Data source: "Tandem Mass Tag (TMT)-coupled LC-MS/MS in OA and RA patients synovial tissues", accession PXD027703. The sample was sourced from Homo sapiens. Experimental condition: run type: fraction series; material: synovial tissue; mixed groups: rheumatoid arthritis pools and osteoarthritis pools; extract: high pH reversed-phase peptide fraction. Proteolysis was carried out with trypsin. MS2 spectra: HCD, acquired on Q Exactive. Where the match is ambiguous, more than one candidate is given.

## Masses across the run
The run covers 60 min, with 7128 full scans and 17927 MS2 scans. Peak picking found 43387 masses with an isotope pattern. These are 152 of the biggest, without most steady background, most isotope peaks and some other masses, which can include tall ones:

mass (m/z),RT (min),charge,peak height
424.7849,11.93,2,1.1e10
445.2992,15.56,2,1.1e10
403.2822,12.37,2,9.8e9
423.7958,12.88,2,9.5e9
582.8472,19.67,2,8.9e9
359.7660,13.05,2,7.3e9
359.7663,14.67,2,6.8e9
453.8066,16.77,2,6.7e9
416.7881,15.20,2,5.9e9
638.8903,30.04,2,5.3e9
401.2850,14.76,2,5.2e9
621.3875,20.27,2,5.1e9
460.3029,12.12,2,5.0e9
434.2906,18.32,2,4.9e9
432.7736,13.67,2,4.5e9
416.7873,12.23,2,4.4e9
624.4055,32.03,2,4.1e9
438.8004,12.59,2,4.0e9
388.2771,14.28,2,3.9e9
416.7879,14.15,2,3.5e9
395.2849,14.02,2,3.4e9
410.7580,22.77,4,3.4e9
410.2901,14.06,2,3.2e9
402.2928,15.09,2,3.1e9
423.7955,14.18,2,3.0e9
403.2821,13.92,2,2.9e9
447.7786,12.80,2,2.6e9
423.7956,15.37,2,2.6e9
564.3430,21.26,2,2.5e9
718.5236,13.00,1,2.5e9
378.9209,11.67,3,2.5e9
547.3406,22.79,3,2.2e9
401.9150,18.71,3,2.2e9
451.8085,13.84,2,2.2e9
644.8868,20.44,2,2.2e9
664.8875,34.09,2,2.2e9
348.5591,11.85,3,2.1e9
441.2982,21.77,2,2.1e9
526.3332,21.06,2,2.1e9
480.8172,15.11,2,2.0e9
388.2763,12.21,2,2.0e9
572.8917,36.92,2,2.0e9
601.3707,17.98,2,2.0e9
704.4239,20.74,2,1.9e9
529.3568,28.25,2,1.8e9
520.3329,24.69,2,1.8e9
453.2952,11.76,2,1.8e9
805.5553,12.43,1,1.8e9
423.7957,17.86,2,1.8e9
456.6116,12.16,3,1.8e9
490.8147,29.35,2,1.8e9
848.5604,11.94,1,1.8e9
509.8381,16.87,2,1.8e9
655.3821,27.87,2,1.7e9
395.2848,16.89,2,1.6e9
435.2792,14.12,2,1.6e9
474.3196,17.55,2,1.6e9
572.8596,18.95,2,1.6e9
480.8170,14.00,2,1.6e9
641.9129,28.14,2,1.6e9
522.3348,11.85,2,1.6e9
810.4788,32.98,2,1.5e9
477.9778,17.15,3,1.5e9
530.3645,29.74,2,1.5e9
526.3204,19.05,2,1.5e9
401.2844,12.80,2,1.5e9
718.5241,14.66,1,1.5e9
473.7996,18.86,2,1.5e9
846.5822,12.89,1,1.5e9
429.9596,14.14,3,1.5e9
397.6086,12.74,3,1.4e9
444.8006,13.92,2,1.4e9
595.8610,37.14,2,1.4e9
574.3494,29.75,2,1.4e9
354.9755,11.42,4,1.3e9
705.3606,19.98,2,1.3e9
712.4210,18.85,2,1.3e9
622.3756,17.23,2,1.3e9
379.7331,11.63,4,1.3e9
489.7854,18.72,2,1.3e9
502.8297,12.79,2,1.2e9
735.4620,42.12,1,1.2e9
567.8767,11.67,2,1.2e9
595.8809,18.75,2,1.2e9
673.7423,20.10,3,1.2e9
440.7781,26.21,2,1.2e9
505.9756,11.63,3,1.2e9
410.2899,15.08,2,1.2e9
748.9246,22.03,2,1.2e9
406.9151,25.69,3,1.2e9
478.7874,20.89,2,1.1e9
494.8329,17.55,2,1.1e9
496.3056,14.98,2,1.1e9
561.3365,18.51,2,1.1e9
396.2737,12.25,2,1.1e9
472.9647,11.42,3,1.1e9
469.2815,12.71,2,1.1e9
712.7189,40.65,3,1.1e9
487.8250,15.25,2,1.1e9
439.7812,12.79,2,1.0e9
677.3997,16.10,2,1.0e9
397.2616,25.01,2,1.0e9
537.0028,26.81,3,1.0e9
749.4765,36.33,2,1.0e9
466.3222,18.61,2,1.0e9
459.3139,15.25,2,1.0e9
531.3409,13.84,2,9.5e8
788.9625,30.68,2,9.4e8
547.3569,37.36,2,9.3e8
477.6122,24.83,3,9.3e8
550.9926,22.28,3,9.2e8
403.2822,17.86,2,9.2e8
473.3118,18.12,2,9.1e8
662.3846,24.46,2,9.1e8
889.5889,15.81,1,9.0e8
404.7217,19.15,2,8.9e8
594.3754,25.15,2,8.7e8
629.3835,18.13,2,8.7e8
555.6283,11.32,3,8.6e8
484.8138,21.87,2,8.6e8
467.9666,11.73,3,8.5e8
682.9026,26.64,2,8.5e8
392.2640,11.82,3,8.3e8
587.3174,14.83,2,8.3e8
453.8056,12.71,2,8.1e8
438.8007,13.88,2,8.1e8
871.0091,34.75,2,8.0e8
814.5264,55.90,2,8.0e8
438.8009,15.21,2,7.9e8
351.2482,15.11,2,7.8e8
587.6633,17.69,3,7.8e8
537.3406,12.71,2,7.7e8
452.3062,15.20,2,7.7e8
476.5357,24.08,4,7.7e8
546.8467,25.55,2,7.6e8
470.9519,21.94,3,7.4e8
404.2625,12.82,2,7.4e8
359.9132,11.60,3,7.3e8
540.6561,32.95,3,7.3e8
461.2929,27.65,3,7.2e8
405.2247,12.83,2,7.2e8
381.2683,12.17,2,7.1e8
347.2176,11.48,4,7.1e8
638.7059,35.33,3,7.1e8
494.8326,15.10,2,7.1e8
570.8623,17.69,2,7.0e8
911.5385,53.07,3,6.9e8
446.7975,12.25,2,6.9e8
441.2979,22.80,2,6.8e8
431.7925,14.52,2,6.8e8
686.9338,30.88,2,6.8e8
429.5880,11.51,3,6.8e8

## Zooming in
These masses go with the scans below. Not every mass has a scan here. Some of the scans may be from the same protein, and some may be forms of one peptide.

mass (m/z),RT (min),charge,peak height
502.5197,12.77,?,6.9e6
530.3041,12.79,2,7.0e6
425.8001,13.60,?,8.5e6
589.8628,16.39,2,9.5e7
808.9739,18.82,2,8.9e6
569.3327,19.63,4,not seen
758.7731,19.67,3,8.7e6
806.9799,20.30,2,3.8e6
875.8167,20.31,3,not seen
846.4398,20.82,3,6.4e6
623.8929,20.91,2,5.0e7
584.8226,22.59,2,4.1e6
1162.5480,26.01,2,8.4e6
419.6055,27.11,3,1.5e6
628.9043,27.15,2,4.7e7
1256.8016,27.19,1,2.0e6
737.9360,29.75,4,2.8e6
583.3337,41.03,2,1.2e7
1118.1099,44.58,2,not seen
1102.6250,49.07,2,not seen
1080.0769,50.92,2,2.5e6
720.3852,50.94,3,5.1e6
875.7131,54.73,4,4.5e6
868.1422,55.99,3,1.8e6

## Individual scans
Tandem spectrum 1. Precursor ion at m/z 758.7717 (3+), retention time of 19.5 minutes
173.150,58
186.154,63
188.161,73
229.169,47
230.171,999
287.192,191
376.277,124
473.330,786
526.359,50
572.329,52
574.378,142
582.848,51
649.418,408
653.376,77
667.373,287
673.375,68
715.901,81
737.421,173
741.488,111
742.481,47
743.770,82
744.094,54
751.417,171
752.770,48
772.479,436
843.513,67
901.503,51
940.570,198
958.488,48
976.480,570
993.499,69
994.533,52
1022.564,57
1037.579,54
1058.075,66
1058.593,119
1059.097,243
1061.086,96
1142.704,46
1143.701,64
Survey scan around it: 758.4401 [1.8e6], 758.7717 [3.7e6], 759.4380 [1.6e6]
Peak assignments:
ion	m/z
y1 +K(+229.16)	376.277
y2 +P	473.330
y3 +T	574.378
y5 +PT	772.479
y6 +A	843.513
y7 +P	940.570
y8(2+) +K(+229.16)	649.418
b1 +(+229.16)-G	287.192
b4 +PTS	572.329
b5 +T	673.375
b8 +TSD	976.480
b9(2+) +K(+229.16)	667.373
b10(2+) +P	715.901
b11(2+) +A	751.417
p-17(3+)	752.770
internal K(+229.16)PA	526.359
cleaved tag	230.171
Candidates, best first:
1. (+229.16)-GPTSTTSDK(+229.16)PAPTTPK(+229.16) isolated at M+1	secure
From: Proteoglycan 4 (PRG4, Q92954)

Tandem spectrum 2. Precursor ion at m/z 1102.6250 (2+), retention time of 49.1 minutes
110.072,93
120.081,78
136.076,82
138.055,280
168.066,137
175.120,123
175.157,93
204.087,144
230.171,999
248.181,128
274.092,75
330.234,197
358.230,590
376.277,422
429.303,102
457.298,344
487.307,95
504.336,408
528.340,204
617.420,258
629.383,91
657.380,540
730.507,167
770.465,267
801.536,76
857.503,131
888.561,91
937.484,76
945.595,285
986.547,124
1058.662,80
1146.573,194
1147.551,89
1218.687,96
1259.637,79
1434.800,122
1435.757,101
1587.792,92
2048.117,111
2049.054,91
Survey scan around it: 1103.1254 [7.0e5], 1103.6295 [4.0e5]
Peak assignments:
ion	m/z
y1 +K(+229.16)	376.277
y2 +Q	504.336
y3 +I	617.420
y4 +L	730.507
y5 +A	801.536
y6 +S	888.561
y7 +G	945.595
y8 +I	1058.662
y11 +SEC(+57.02)	1434.800
b1 +(+229.16)-Q	358.230
b2 +V	457.298
b3 +A	528.340
b4 +E	657.380
b5 +L	770.465
b6 +S	857.503
b7 +E	986.547
b8 +C(+57.02)	1146.573
b9 +I	1259.637
y2-17	487.307
a1	330.234
a2	429.303
a4	629.383
cleaved tag	230.171
Candidates, best first:
1. (+229.16)-QVAELSEC(+57.02)IGSALIQK(+229.16)	secure
From: Long-chain-fatty-acid--CoA ligase 1 (ACSL1, P33121)

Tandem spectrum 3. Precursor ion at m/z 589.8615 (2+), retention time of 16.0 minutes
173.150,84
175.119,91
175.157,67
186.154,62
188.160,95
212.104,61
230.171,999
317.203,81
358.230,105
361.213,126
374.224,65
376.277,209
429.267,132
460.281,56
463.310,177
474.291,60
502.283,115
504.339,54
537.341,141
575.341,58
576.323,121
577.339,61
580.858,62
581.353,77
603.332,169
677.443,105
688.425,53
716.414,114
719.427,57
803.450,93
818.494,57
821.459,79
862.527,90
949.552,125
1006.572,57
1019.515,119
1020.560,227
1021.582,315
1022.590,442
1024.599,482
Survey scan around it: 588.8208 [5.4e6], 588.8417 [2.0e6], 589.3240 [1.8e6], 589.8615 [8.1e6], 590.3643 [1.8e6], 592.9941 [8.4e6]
Peak assignments:
ion	m/z
y1 +K(+229.16)	376.277
y2 +S	463.310
y4 +TL	677.443
y6 +GQ	862.527
b1 +(+229.16)-S	317.203
b2 +G	374.224
b3 +Q	502.283
b4 +T	603.332
b5 +L	716.414
b6 +S	803.450
a3	474.291
a4	575.341
a5	688.425
p-18(2+)	580.858
p-17(2+)	581.353
cleaved tag	230.171
Candidates, best first:
1. (+229.16)-SGQTLSK(+229.16)	secure
From: Proteoglycan 4 (PRG4, Q92954)

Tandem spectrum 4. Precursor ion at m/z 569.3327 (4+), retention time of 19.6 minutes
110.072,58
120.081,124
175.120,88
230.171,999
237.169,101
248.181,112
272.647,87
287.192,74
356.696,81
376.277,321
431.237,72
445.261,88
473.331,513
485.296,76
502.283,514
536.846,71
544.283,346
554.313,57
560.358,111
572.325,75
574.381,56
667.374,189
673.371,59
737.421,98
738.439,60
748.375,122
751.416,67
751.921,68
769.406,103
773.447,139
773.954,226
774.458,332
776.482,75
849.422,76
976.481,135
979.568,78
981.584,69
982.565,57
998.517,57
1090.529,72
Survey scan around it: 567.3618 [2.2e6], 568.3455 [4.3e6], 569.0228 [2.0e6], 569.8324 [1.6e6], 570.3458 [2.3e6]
Peak assignments:
ion	m/z
y1 +K(+229.16)	376.277
y2 +P	473.331
y2(2+)	237.169
y3 +T	574.381
b1 +(+229.16)-G	287.192
b3 +PT	485.296
b4 +S	572.325
b5 +T	673.371
b8 +TSD	976.481
b9(2+) +K(+229.16)	667.374
b11(2+) +PA	751.416
b4-18	554.313
cleaved tag	230.171
b11(2+) M+1	751.921
Candidates, best first:
1. (+229.16)-GPTSTTSDK(+229.16)PAPTTPK(+229.16) isolated at M+1	secure
From: Proteoglycan 4 (PRG4, Q92954)

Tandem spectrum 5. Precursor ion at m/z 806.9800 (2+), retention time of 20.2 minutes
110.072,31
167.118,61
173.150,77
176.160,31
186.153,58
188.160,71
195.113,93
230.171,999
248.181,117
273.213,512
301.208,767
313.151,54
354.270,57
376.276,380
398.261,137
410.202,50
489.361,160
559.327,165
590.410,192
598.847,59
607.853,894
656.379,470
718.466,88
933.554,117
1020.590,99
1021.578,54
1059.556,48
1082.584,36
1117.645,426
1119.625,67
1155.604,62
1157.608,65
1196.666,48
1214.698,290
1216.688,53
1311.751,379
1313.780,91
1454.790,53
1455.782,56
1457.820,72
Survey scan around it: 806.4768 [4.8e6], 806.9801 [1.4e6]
Peak assignments:
ion	m/z
y1 +K(+229.16)	376.276
y2 +I	489.361
y3 +T	590.410
y4 +Q	718.466
y7 +GAS	933.554
y8 +S	1020.590
y9 +P	1117.645
y9(2+)	559.327
y10 +P	1214.698
y10(2+)	607.853
y11 +P	1311.751
y11(2+)	656.379
b1 +(+229.16)-A	301.208
b2 +P	398.261
y10-18(2+)	598.847
a1	273.213
internal PP-28	167.118
internal PP	195.113
internal PSGA	313.151
internal PPSGA	410.202
cleaved tag	230.171
Candidates, best first:
1. (+229.16)-APPPSGASQTIK(+229.16) isolated at M+1	secure
From: Proteoglycan 4 (PRG4, Q92954)

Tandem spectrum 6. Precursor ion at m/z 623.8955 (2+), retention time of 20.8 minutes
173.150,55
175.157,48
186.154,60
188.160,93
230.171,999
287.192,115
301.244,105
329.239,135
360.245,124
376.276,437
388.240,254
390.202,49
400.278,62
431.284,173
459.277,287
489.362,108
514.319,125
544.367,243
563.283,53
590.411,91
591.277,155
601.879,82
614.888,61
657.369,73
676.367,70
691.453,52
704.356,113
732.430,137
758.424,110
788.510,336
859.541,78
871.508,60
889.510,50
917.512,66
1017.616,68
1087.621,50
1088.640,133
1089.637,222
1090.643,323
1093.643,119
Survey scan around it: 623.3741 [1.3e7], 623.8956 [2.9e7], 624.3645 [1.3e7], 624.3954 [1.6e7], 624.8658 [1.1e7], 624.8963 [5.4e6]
Peak assignments:
ion	m/z
y1 +K(+229.16)	376.276
y2 +L	489.362
y3 +T	590.411
y4 +T	691.453
y5 +P	788.510
y6 +A	859.541
b1 +(+229.16)-G	287.192
b2 +T	388.240
b3 +A	459.277
b5 +PT	657.369
b6 +T	758.424
b7 +L	871.508
a2	360.245
a3	431.284
p-18(2+)	614.888
cleaved tag	230.171
Candidates, best first:
1. (+229.16)-GTAPTTLK(+229.16)	secure
From: Proteoglycan 4 (PRG4, Q92954)

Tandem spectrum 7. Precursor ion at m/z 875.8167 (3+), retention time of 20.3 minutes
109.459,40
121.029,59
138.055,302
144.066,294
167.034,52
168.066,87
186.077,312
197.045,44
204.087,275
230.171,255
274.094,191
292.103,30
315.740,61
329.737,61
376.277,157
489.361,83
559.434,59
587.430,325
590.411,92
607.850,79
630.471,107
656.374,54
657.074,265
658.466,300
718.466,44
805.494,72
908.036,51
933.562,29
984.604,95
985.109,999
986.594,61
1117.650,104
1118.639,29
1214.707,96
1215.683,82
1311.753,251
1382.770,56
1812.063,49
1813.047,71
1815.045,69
Peak assignments:
ion	m/z
y1 +K(+229.16)	376.277
y2 +I	489.361
y3 +T	590.411
y4 +Q	718.466
y5 +S	805.494
y7 +GA	933.562
y9 +PS	1117.650
y10 +P	1214.707
y10(2+)	607.850
y11 +P	1311.753
y11(2+)	656.374
y12 +A	1382.770
b1 +(+229.16)-K(+229.16)	587.430
b2 +A	658.466
b2(2+)	329.737
a1	559.434
a2	630.471
ox HexNAc fragment	138.055
ox HexNAc fragment	144.066
ox HexNAc-2H2O	168.066
ox HexNAc-H2O	186.077
ox HexNAc	204.087
ox NeuAc-H2O	274.094
ox NeuAc	292.103
Y0(3+)	657.074
Y0(2+)	985.109
cleaved tag	230.171
Candidates, best first:
1. (+229.16)-K(+229.16)APPPSGASQTIK(+229.16), carrying O-linked sugar of composition HexNAc1Hex1NeuAc1 (+656.228 Da) at an undetermined site	probable
From: Proteoglycan 4 (PRG4, Q92954)

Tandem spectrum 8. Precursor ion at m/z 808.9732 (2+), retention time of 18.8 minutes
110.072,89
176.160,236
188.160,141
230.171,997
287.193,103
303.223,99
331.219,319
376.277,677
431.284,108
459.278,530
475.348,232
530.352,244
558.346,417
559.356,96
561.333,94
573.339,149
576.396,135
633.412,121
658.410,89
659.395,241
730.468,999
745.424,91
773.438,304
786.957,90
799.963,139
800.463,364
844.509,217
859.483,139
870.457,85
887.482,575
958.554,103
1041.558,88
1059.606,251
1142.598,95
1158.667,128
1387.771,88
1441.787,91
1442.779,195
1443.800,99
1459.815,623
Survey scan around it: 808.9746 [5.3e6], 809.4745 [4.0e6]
Peak assignments:
ion	m/z
y1 +K(+229.16)	376.277
y2 +V	475.348
y3 +T	576.396
y4 +G	633.412
y5 +P	730.468
y6 +N	844.509
y7 +N	958.554
y8 +T	1059.606
y9 +V	1158.667
b1 +(+229.16)-T	331.219
b2 +Q	459.278
b3 +V	558.346
b4 +T	659.395
b5 +N	773.438
b6 +N	887.482
b8 +PG	1041.558
b9 +T	1142.598
b6-17	870.457
a1	303.223
a2	431.284
a3	530.352
a6	859.483
p-18(2+)	799.963
p-17(2+)	800.463
cleaved tag	230.171
Candidates, best first:
1. (+229.16)-TQVTNNPGTVK(+229.16)	secure
From: Isoform 3 of PDZ and LIM domain protein 5 (PDLIM5, Q96HC4-3)

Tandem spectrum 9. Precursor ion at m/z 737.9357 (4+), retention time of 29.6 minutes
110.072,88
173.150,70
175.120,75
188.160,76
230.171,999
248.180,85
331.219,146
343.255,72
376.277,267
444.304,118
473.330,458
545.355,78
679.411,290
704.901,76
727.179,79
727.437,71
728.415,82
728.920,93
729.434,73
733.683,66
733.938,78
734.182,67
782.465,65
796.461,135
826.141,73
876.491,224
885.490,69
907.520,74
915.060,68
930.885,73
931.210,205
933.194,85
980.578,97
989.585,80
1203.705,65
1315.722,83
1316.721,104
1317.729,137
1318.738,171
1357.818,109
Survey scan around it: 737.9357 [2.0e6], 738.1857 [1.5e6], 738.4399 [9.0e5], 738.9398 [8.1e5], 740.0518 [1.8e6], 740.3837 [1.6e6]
Peak assignments:
ion	m/z
y1 +K(+229.16)	376.277
y2 +P	473.330
y8	1357.818
y8(2+)	679.411
y10(2+) +NK(+229.16)	915.060
y11(2+) +M	980.578
b1 +(+229.16)-T	331.219
b2 +I	444.304
b3 +T	545.355
b6 +TTE	876.491
b7 +I	989.585
b10(2+) +MNK(+229.16)	796.461
b16(3+)	826.141
b5-18	729.434
p-17(4+)	733.683
internal PEETAK(+229.16)	885.490
cleaved tag	230.171
p-17(4+) M+1	733.938
p-17(4+) M+2	734.182
Candidates, best first:
1. (+229.16)-TITTTEIMNK(+229.16)PEETAK(+229.16)PK(+229.16)	secure
From: Proteoglycan 4 (PRG4, Q92954)

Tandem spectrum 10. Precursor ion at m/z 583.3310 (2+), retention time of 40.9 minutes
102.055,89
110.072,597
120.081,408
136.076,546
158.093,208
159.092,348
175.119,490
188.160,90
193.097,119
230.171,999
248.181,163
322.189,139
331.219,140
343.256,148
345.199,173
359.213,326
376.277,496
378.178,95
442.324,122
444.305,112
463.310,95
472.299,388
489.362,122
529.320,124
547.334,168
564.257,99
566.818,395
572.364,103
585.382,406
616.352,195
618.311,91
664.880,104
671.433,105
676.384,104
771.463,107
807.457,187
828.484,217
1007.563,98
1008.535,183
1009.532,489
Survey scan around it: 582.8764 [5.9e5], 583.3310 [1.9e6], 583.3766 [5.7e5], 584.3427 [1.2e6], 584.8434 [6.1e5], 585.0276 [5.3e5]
Peak assignments:
ion	m/z
y1 +R	175.119
y6	807.457
b1 +(+229.16)-E	359.213
b2 +L	472.299
b3 +L	585.382
b4 +W	771.463
b5 +G	828.484
y1-17	158.093
y3-17	378.178
y4-17	564.257
a1	331.219
a2	444.305
Imm-E	102.055
Imm-Y	136.076
Imm-W	159.092
cleaved tag	230.171
Candidates, best first:
1. (+229.16)-ELLWGYR	probable
2. (+229.16)-EILWGYR	outside chance
From: Platelet glycoprotein 4 (CD36, P16671) (or a close relative)

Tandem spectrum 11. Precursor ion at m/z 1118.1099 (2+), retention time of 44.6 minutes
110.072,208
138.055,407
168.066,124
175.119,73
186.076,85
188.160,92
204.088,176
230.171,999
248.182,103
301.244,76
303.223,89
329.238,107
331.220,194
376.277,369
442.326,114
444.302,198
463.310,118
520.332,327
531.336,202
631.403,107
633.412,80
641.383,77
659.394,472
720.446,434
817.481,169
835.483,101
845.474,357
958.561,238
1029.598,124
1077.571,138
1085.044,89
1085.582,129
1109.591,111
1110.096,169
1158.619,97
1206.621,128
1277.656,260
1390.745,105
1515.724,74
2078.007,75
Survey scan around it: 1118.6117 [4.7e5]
Peak assignments:
ion	m/z
y1 +K(+229.16)	376.277
y2 +S	463.310
y3 +G	520.332
y4 +L	633.412
y5 +S	720.446
y6 +D	835.483
y8 +NQ	1077.571
y9 +E	1206.621
y10 +A	1277.656
y11 +I	1390.745
b1 +(+229.16)-T	331.220
b2 +L	444.302
b3 +S	531.336
b4 +Q	659.394
b5 +W	845.474
b6 +I	958.561
b7 +A	1029.598
b4-18	641.383
a1	303.223
a4	631.403
a5	817.481
p-17(2+)	1109.591
cleaved tag	230.171
p-17(2+) M+1	1110.096
Candidates, best first:
1. (+229.16)-TLSQWIAENQDSLGSK(+229.16)	secure
From: Mannose-6-phosphate isomerase (MPI, P34949)

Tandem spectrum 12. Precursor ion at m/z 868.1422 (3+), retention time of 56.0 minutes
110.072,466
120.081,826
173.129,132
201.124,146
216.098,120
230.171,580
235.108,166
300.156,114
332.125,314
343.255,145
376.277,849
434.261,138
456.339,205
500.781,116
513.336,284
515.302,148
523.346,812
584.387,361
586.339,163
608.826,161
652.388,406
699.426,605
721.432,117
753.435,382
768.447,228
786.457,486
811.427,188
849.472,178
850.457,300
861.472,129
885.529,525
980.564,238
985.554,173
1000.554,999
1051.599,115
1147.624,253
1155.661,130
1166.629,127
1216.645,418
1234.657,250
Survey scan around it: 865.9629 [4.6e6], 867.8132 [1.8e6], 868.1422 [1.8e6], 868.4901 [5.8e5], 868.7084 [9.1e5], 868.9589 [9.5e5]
Peak assignments:
ion	m/z
y1 +K(+229.16)	376.277
y2 +F	523.346
y8	1166.629
b1 +(+229.16)-I	343.255
b5-18	699.426
internal TTP	300.156
Imm-F	120.081
cleaved tag	230.171
Candidates, best first:
1. (+229.16)-ITATTTQVTSTTTQDTTPFK(+229.16) isolated at M+1	favoured
From: Proteoglycan 4 (PRG4, Q92954), if the peptide is right

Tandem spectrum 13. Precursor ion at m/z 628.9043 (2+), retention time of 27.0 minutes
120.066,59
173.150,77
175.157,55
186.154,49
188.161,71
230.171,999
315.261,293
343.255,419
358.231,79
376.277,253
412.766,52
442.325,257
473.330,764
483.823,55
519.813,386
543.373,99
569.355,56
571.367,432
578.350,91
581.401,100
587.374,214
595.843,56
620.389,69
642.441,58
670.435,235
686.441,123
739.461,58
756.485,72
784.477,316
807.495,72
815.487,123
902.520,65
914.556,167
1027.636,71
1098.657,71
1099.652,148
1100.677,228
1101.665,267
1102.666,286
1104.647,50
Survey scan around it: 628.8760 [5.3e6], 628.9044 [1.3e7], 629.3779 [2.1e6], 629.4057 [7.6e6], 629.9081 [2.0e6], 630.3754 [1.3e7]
Peak assignments:
ion	m/z
y1 +K(+229.16)	376.277
y2 +P	473.330
y3 +N	587.374
y4 +V	686.441
y5 +E	815.487
y6 +V	914.556
b1 +(+229.16)-L	343.255
b2 +V	442.325
b3 +E	571.367
b4 +V	670.435
b5 +N	784.477
a1	315.261
a3	543.373
a4	642.441
a5	756.485
p-17(2+)	620.389
cleaved tag	230.171
Candidates, best first:
1. (+229.16)-LVEVNPK(+229.16)	secure
From: Proteoglycan 4 (PRG4, Q92954) (or a close relative)

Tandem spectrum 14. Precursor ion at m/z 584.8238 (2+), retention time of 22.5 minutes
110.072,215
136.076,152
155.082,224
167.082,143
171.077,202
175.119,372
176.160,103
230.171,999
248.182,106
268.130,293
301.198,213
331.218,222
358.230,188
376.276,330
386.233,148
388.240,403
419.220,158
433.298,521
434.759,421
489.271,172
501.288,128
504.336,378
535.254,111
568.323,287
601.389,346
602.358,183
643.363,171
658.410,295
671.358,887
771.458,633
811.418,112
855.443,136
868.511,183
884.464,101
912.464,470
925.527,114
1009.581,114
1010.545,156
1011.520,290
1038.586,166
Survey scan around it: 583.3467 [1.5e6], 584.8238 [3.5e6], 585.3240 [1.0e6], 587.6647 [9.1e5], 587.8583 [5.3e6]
Peak assignments:
ion	m/z
y1 +R	175.119
y7	811.418
b1 +(+229.16)-Q	358.230
b2 +M	489.271
b3 +I	602.358
Imm-Y	136.076
cleaved tag	230.171
Candidates, best first:
1. (+229.16)-QMIYSAAR	probable
From: Protein PRRC1 (PRRC1, Q96M27)

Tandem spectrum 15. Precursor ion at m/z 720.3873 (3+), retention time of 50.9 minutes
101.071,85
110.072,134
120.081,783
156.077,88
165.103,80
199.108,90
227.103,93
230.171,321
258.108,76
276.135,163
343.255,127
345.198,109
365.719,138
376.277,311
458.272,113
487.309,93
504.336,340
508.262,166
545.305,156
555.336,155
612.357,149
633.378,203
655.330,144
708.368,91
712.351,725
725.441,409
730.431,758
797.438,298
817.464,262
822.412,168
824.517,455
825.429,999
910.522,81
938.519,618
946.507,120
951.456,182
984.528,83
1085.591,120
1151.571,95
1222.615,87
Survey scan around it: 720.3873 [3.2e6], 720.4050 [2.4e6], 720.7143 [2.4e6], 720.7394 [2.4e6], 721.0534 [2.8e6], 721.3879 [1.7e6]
Peak assignments:
ion	m/z
y1 +K(+229.16)	376.277
y2 +Q	504.336
y3 +E	633.378
y4 +P	730.431
y4(2+)	365.719
y5 +S	817.464
y6 +E	946.507
b1 +(+229.16)-D	345.198
b2 +Y	508.262
b3 +F	655.330
b4 +G	712.351
b5 +L	825.429
b6 +L	938.519
b7 +F	1085.591
y2-17	487.309
a5	797.438
a6	910.522
internal PE-28	199.108
internal PE	227.103
internal QE	258.108
internal FQ	276.135
Imm-Q	101.071
Imm-F	120.081
cleaved tag	230.171
Candidates, best first:
1. (+229.16)-DYFGLLFQESPEQK(+229.16)	secure
From: Band 4.1-like protein 2 (EPB41L2, O43491)

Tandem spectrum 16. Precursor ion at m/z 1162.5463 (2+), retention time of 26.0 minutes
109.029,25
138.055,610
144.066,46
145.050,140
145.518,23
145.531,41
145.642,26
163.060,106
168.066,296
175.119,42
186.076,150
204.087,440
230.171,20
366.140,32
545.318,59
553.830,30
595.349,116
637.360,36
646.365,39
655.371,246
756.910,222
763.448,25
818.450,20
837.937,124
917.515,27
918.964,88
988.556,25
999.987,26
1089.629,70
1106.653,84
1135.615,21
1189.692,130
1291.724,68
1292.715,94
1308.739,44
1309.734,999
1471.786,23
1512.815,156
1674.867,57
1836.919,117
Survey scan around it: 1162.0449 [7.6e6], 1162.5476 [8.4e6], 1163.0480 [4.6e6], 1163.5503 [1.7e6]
Peak assignments:
ion	m/z
y1 +R	175.119
y7	763.448
ox HexNAc fragment	138.055
ox HexNAc fragment	144.066
ox HexNAc-2H2O	168.066
ox HexNAc-H2O	186.076
ox HexNAc	204.087
ox HexHexNAc	366.140
Y0(2+)	553.830
Y1(2+)	655.371
Y2(2+)	756.910
Y3(2+)	837.937
Y4(2+)	918.964
Y5(2+)	999.987
Y0	1106.653
Y1	1309.734
Y2	1512.815
Y3	1674.867
Y4	1836.919
cleaved tag	230.171
Candidates, best first:
1. (+229.16)-N(+1216.42)GTLVAFR isolated at M+1	probable
From: Proteoglycan 4 (PRG4, Q92954)

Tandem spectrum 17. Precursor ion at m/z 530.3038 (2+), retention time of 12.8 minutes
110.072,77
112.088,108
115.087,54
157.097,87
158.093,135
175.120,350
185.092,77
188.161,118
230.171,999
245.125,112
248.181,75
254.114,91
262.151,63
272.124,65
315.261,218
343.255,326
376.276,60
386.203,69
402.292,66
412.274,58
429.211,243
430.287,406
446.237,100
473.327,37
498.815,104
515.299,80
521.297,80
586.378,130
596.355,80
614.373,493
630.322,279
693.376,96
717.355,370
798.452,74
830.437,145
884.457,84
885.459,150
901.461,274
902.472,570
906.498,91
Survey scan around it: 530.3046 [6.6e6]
Peak assignments:
ion	m/z
y1 +R	175.120
y2 +S	262.151
y4 +PS	446.237
y6 +PS	630.322
y7 +S	717.355
b1 +(+229.16)-L	343.255
b2 +S	430.287
b4 +PS	614.373
b6 +PS	798.452
y1-17	158.093
y2-17	245.125
y4-17	429.211
b2-18	412.274
a1	315.261
a2	402.292
a4	586.378
p-18(2+)	521.297
internal SP-28	157.097
internal SP	185.092
internal SPS-18	254.114
internal SPS	272.124
Imm-R-17	112.088
cleaved tag	230.171
Candidates, best first:
1. (+229.16)-LSPSPSSR	secure
From: Lamin-B1 (LMNB1, P20700) (or a close relative)

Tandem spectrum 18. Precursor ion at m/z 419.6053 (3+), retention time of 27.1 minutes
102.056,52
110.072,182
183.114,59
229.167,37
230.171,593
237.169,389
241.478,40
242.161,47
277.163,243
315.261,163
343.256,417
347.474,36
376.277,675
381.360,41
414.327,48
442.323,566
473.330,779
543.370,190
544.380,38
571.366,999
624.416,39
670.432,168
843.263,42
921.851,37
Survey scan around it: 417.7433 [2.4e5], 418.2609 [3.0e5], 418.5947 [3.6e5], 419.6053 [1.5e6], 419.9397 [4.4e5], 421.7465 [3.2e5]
Same neutral mass as scan 13, in a different charge state and at about the same time. The peaks in common include that scan's b1, b2, b3, b4, y1 and y2.
Peak assignments:
ion	m/z
y1 +K(+229.16)	376.277
y2 +P	473.330
y2(2+)	237.169
b1 +(+229.16)-L	343.256
b2 +V	442.323
b3 +E	571.366
b4 +V	670.432
a1	315.261
a2	414.327
a3	543.370
Imm-E	102.056
cleaved tag	230.171
Candidates, best first:
1. (+229.16)-LVEVNPK(+229.16)	secure
From: Proteoglycan 4 (PRG4, Q92954) (or a close relative)

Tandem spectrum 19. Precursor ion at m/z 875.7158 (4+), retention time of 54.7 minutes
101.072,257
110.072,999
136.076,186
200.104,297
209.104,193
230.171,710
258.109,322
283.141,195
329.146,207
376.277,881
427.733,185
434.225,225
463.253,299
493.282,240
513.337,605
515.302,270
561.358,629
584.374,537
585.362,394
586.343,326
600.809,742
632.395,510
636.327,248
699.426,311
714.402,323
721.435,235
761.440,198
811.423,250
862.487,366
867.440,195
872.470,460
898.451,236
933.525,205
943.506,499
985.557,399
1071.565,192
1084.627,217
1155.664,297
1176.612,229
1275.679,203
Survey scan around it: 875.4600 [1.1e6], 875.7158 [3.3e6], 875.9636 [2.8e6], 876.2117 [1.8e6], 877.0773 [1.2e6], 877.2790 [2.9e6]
Peak assignments:
ion	m/z
y1 +K(+229.16)	376.277
y3 +GQ	561.358
y4 +A	632.395
y5 +E	761.440
y6 +T	862.487
y7 +A	933.525
y9 +DQ	1176.612
y10 +V	1275.679
b3 +(+229.16)-QQV	585.362
b4 +E	714.402
b6 +GT	872.470
b7 +A	943.506
b8 +Q	1071.565
internal AAG	200.104
internal EAG	258.109
internal AQE	329.146
Imm-Q	101.072
cleaved tag	230.171
Candidates, best first:
1. (+229.16)-QQVEGTAQEAVSAAGAAAQQVVDQATEAGQK(+229.16)	probable
From: Adipogenesis regulatory factor (ADIRF, Q15847)

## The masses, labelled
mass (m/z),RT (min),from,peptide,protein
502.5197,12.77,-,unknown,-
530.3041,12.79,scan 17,(+229.16)-LSPSPSSR,LMNB1 (or a close relative)
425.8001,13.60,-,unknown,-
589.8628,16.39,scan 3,(+229.16)-SGQTLSK(+229.16),PRG4
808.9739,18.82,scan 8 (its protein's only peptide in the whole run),(+229.16)-TQVTNNPGTVK(+229.16),PDLIM5 (rests on one peptide)
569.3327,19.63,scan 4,(+229.16)-GPTSTTSDK(+229.16)PAPTTPK(+229.16) isolated at M+1,PRG4
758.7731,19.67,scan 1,(+229.16)-GPTSTTSDK(+229.16)PAPTTPK(+229.16) isolated at M+1,PRG4
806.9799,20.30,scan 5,(+229.16)-APPPSGASQTIK(+229.16) isolated at M+1,PRG4
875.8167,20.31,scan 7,(+229.16)-K(+229.16)APPPSGASQTIK(+229.16) + O-linked sugar of composition HexNAc1Hex1NeuAc1 (+656.228 Da) (site open),PRG4
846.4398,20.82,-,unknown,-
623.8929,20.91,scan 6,(+229.16)-GTAPTTLK(+229.16),PRG4
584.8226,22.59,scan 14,(+229.16)-QMIYSAAR,PRRC1
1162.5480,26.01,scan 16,(+229.16)-N(+1216.42)GTLVAFR isolated at M+1,PRG4
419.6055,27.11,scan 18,(+229.16)-LVEVNPK(+229.16),PRG4 (or a close relative)
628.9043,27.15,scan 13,(+229.16)-LVEVNPK(+229.16),PRG4 (or a close relative)
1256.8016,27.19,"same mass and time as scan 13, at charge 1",(+229.16)-LVEVNPK(+229.16),PRG4 (or a close relative)
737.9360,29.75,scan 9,(+229.16)-TITTTEIMNK(+229.16)PEETAK(+229.16)PK(+229.16),PRG4
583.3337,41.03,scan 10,(+229.16)-ELLWGYR,CD36 (or a close relative)
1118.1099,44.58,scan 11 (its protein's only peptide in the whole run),(+229.16)-TLSQWIAENQDSLGSK(+229.16),MPI (rests on one peptide)
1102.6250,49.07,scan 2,(+229.16)-QVAELSEC(+57.02)IGSALIQK(+229.16),ACSL1
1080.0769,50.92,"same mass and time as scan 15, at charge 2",(+229.16)-DYFGLLFQESPEQK(+229.16),EPB41L2
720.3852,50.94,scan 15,(+229.16)-DYFGLLFQESPEQK(+229.16),EPB41L2
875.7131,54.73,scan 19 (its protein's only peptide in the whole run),(+229.16)-QQVEGTAQEAVSAAGAAAQQVVDQATEAGQK(+229.16),ADIRF (rests on one peptide)
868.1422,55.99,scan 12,(+229.16)-ITATTTQVTSTTTQDTTPFK(+229.16) isolated at M+1 (uncertain),"PRG4, if the peptide is right"

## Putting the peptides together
- Scans 1, 3, 4, 5, 6, 7, 9, 13, 16 and 18: 8 peptides of Proteoglycan 4 (PRG4, Q92954). These scans cover residues 118-130, 711-718, 809-824, 991-1008, 1087-1093, 1159-1166 and 1392-1398 of its 1404 residues. 1 of the peptides could also come from a close relative. Scan 12 may belong here too.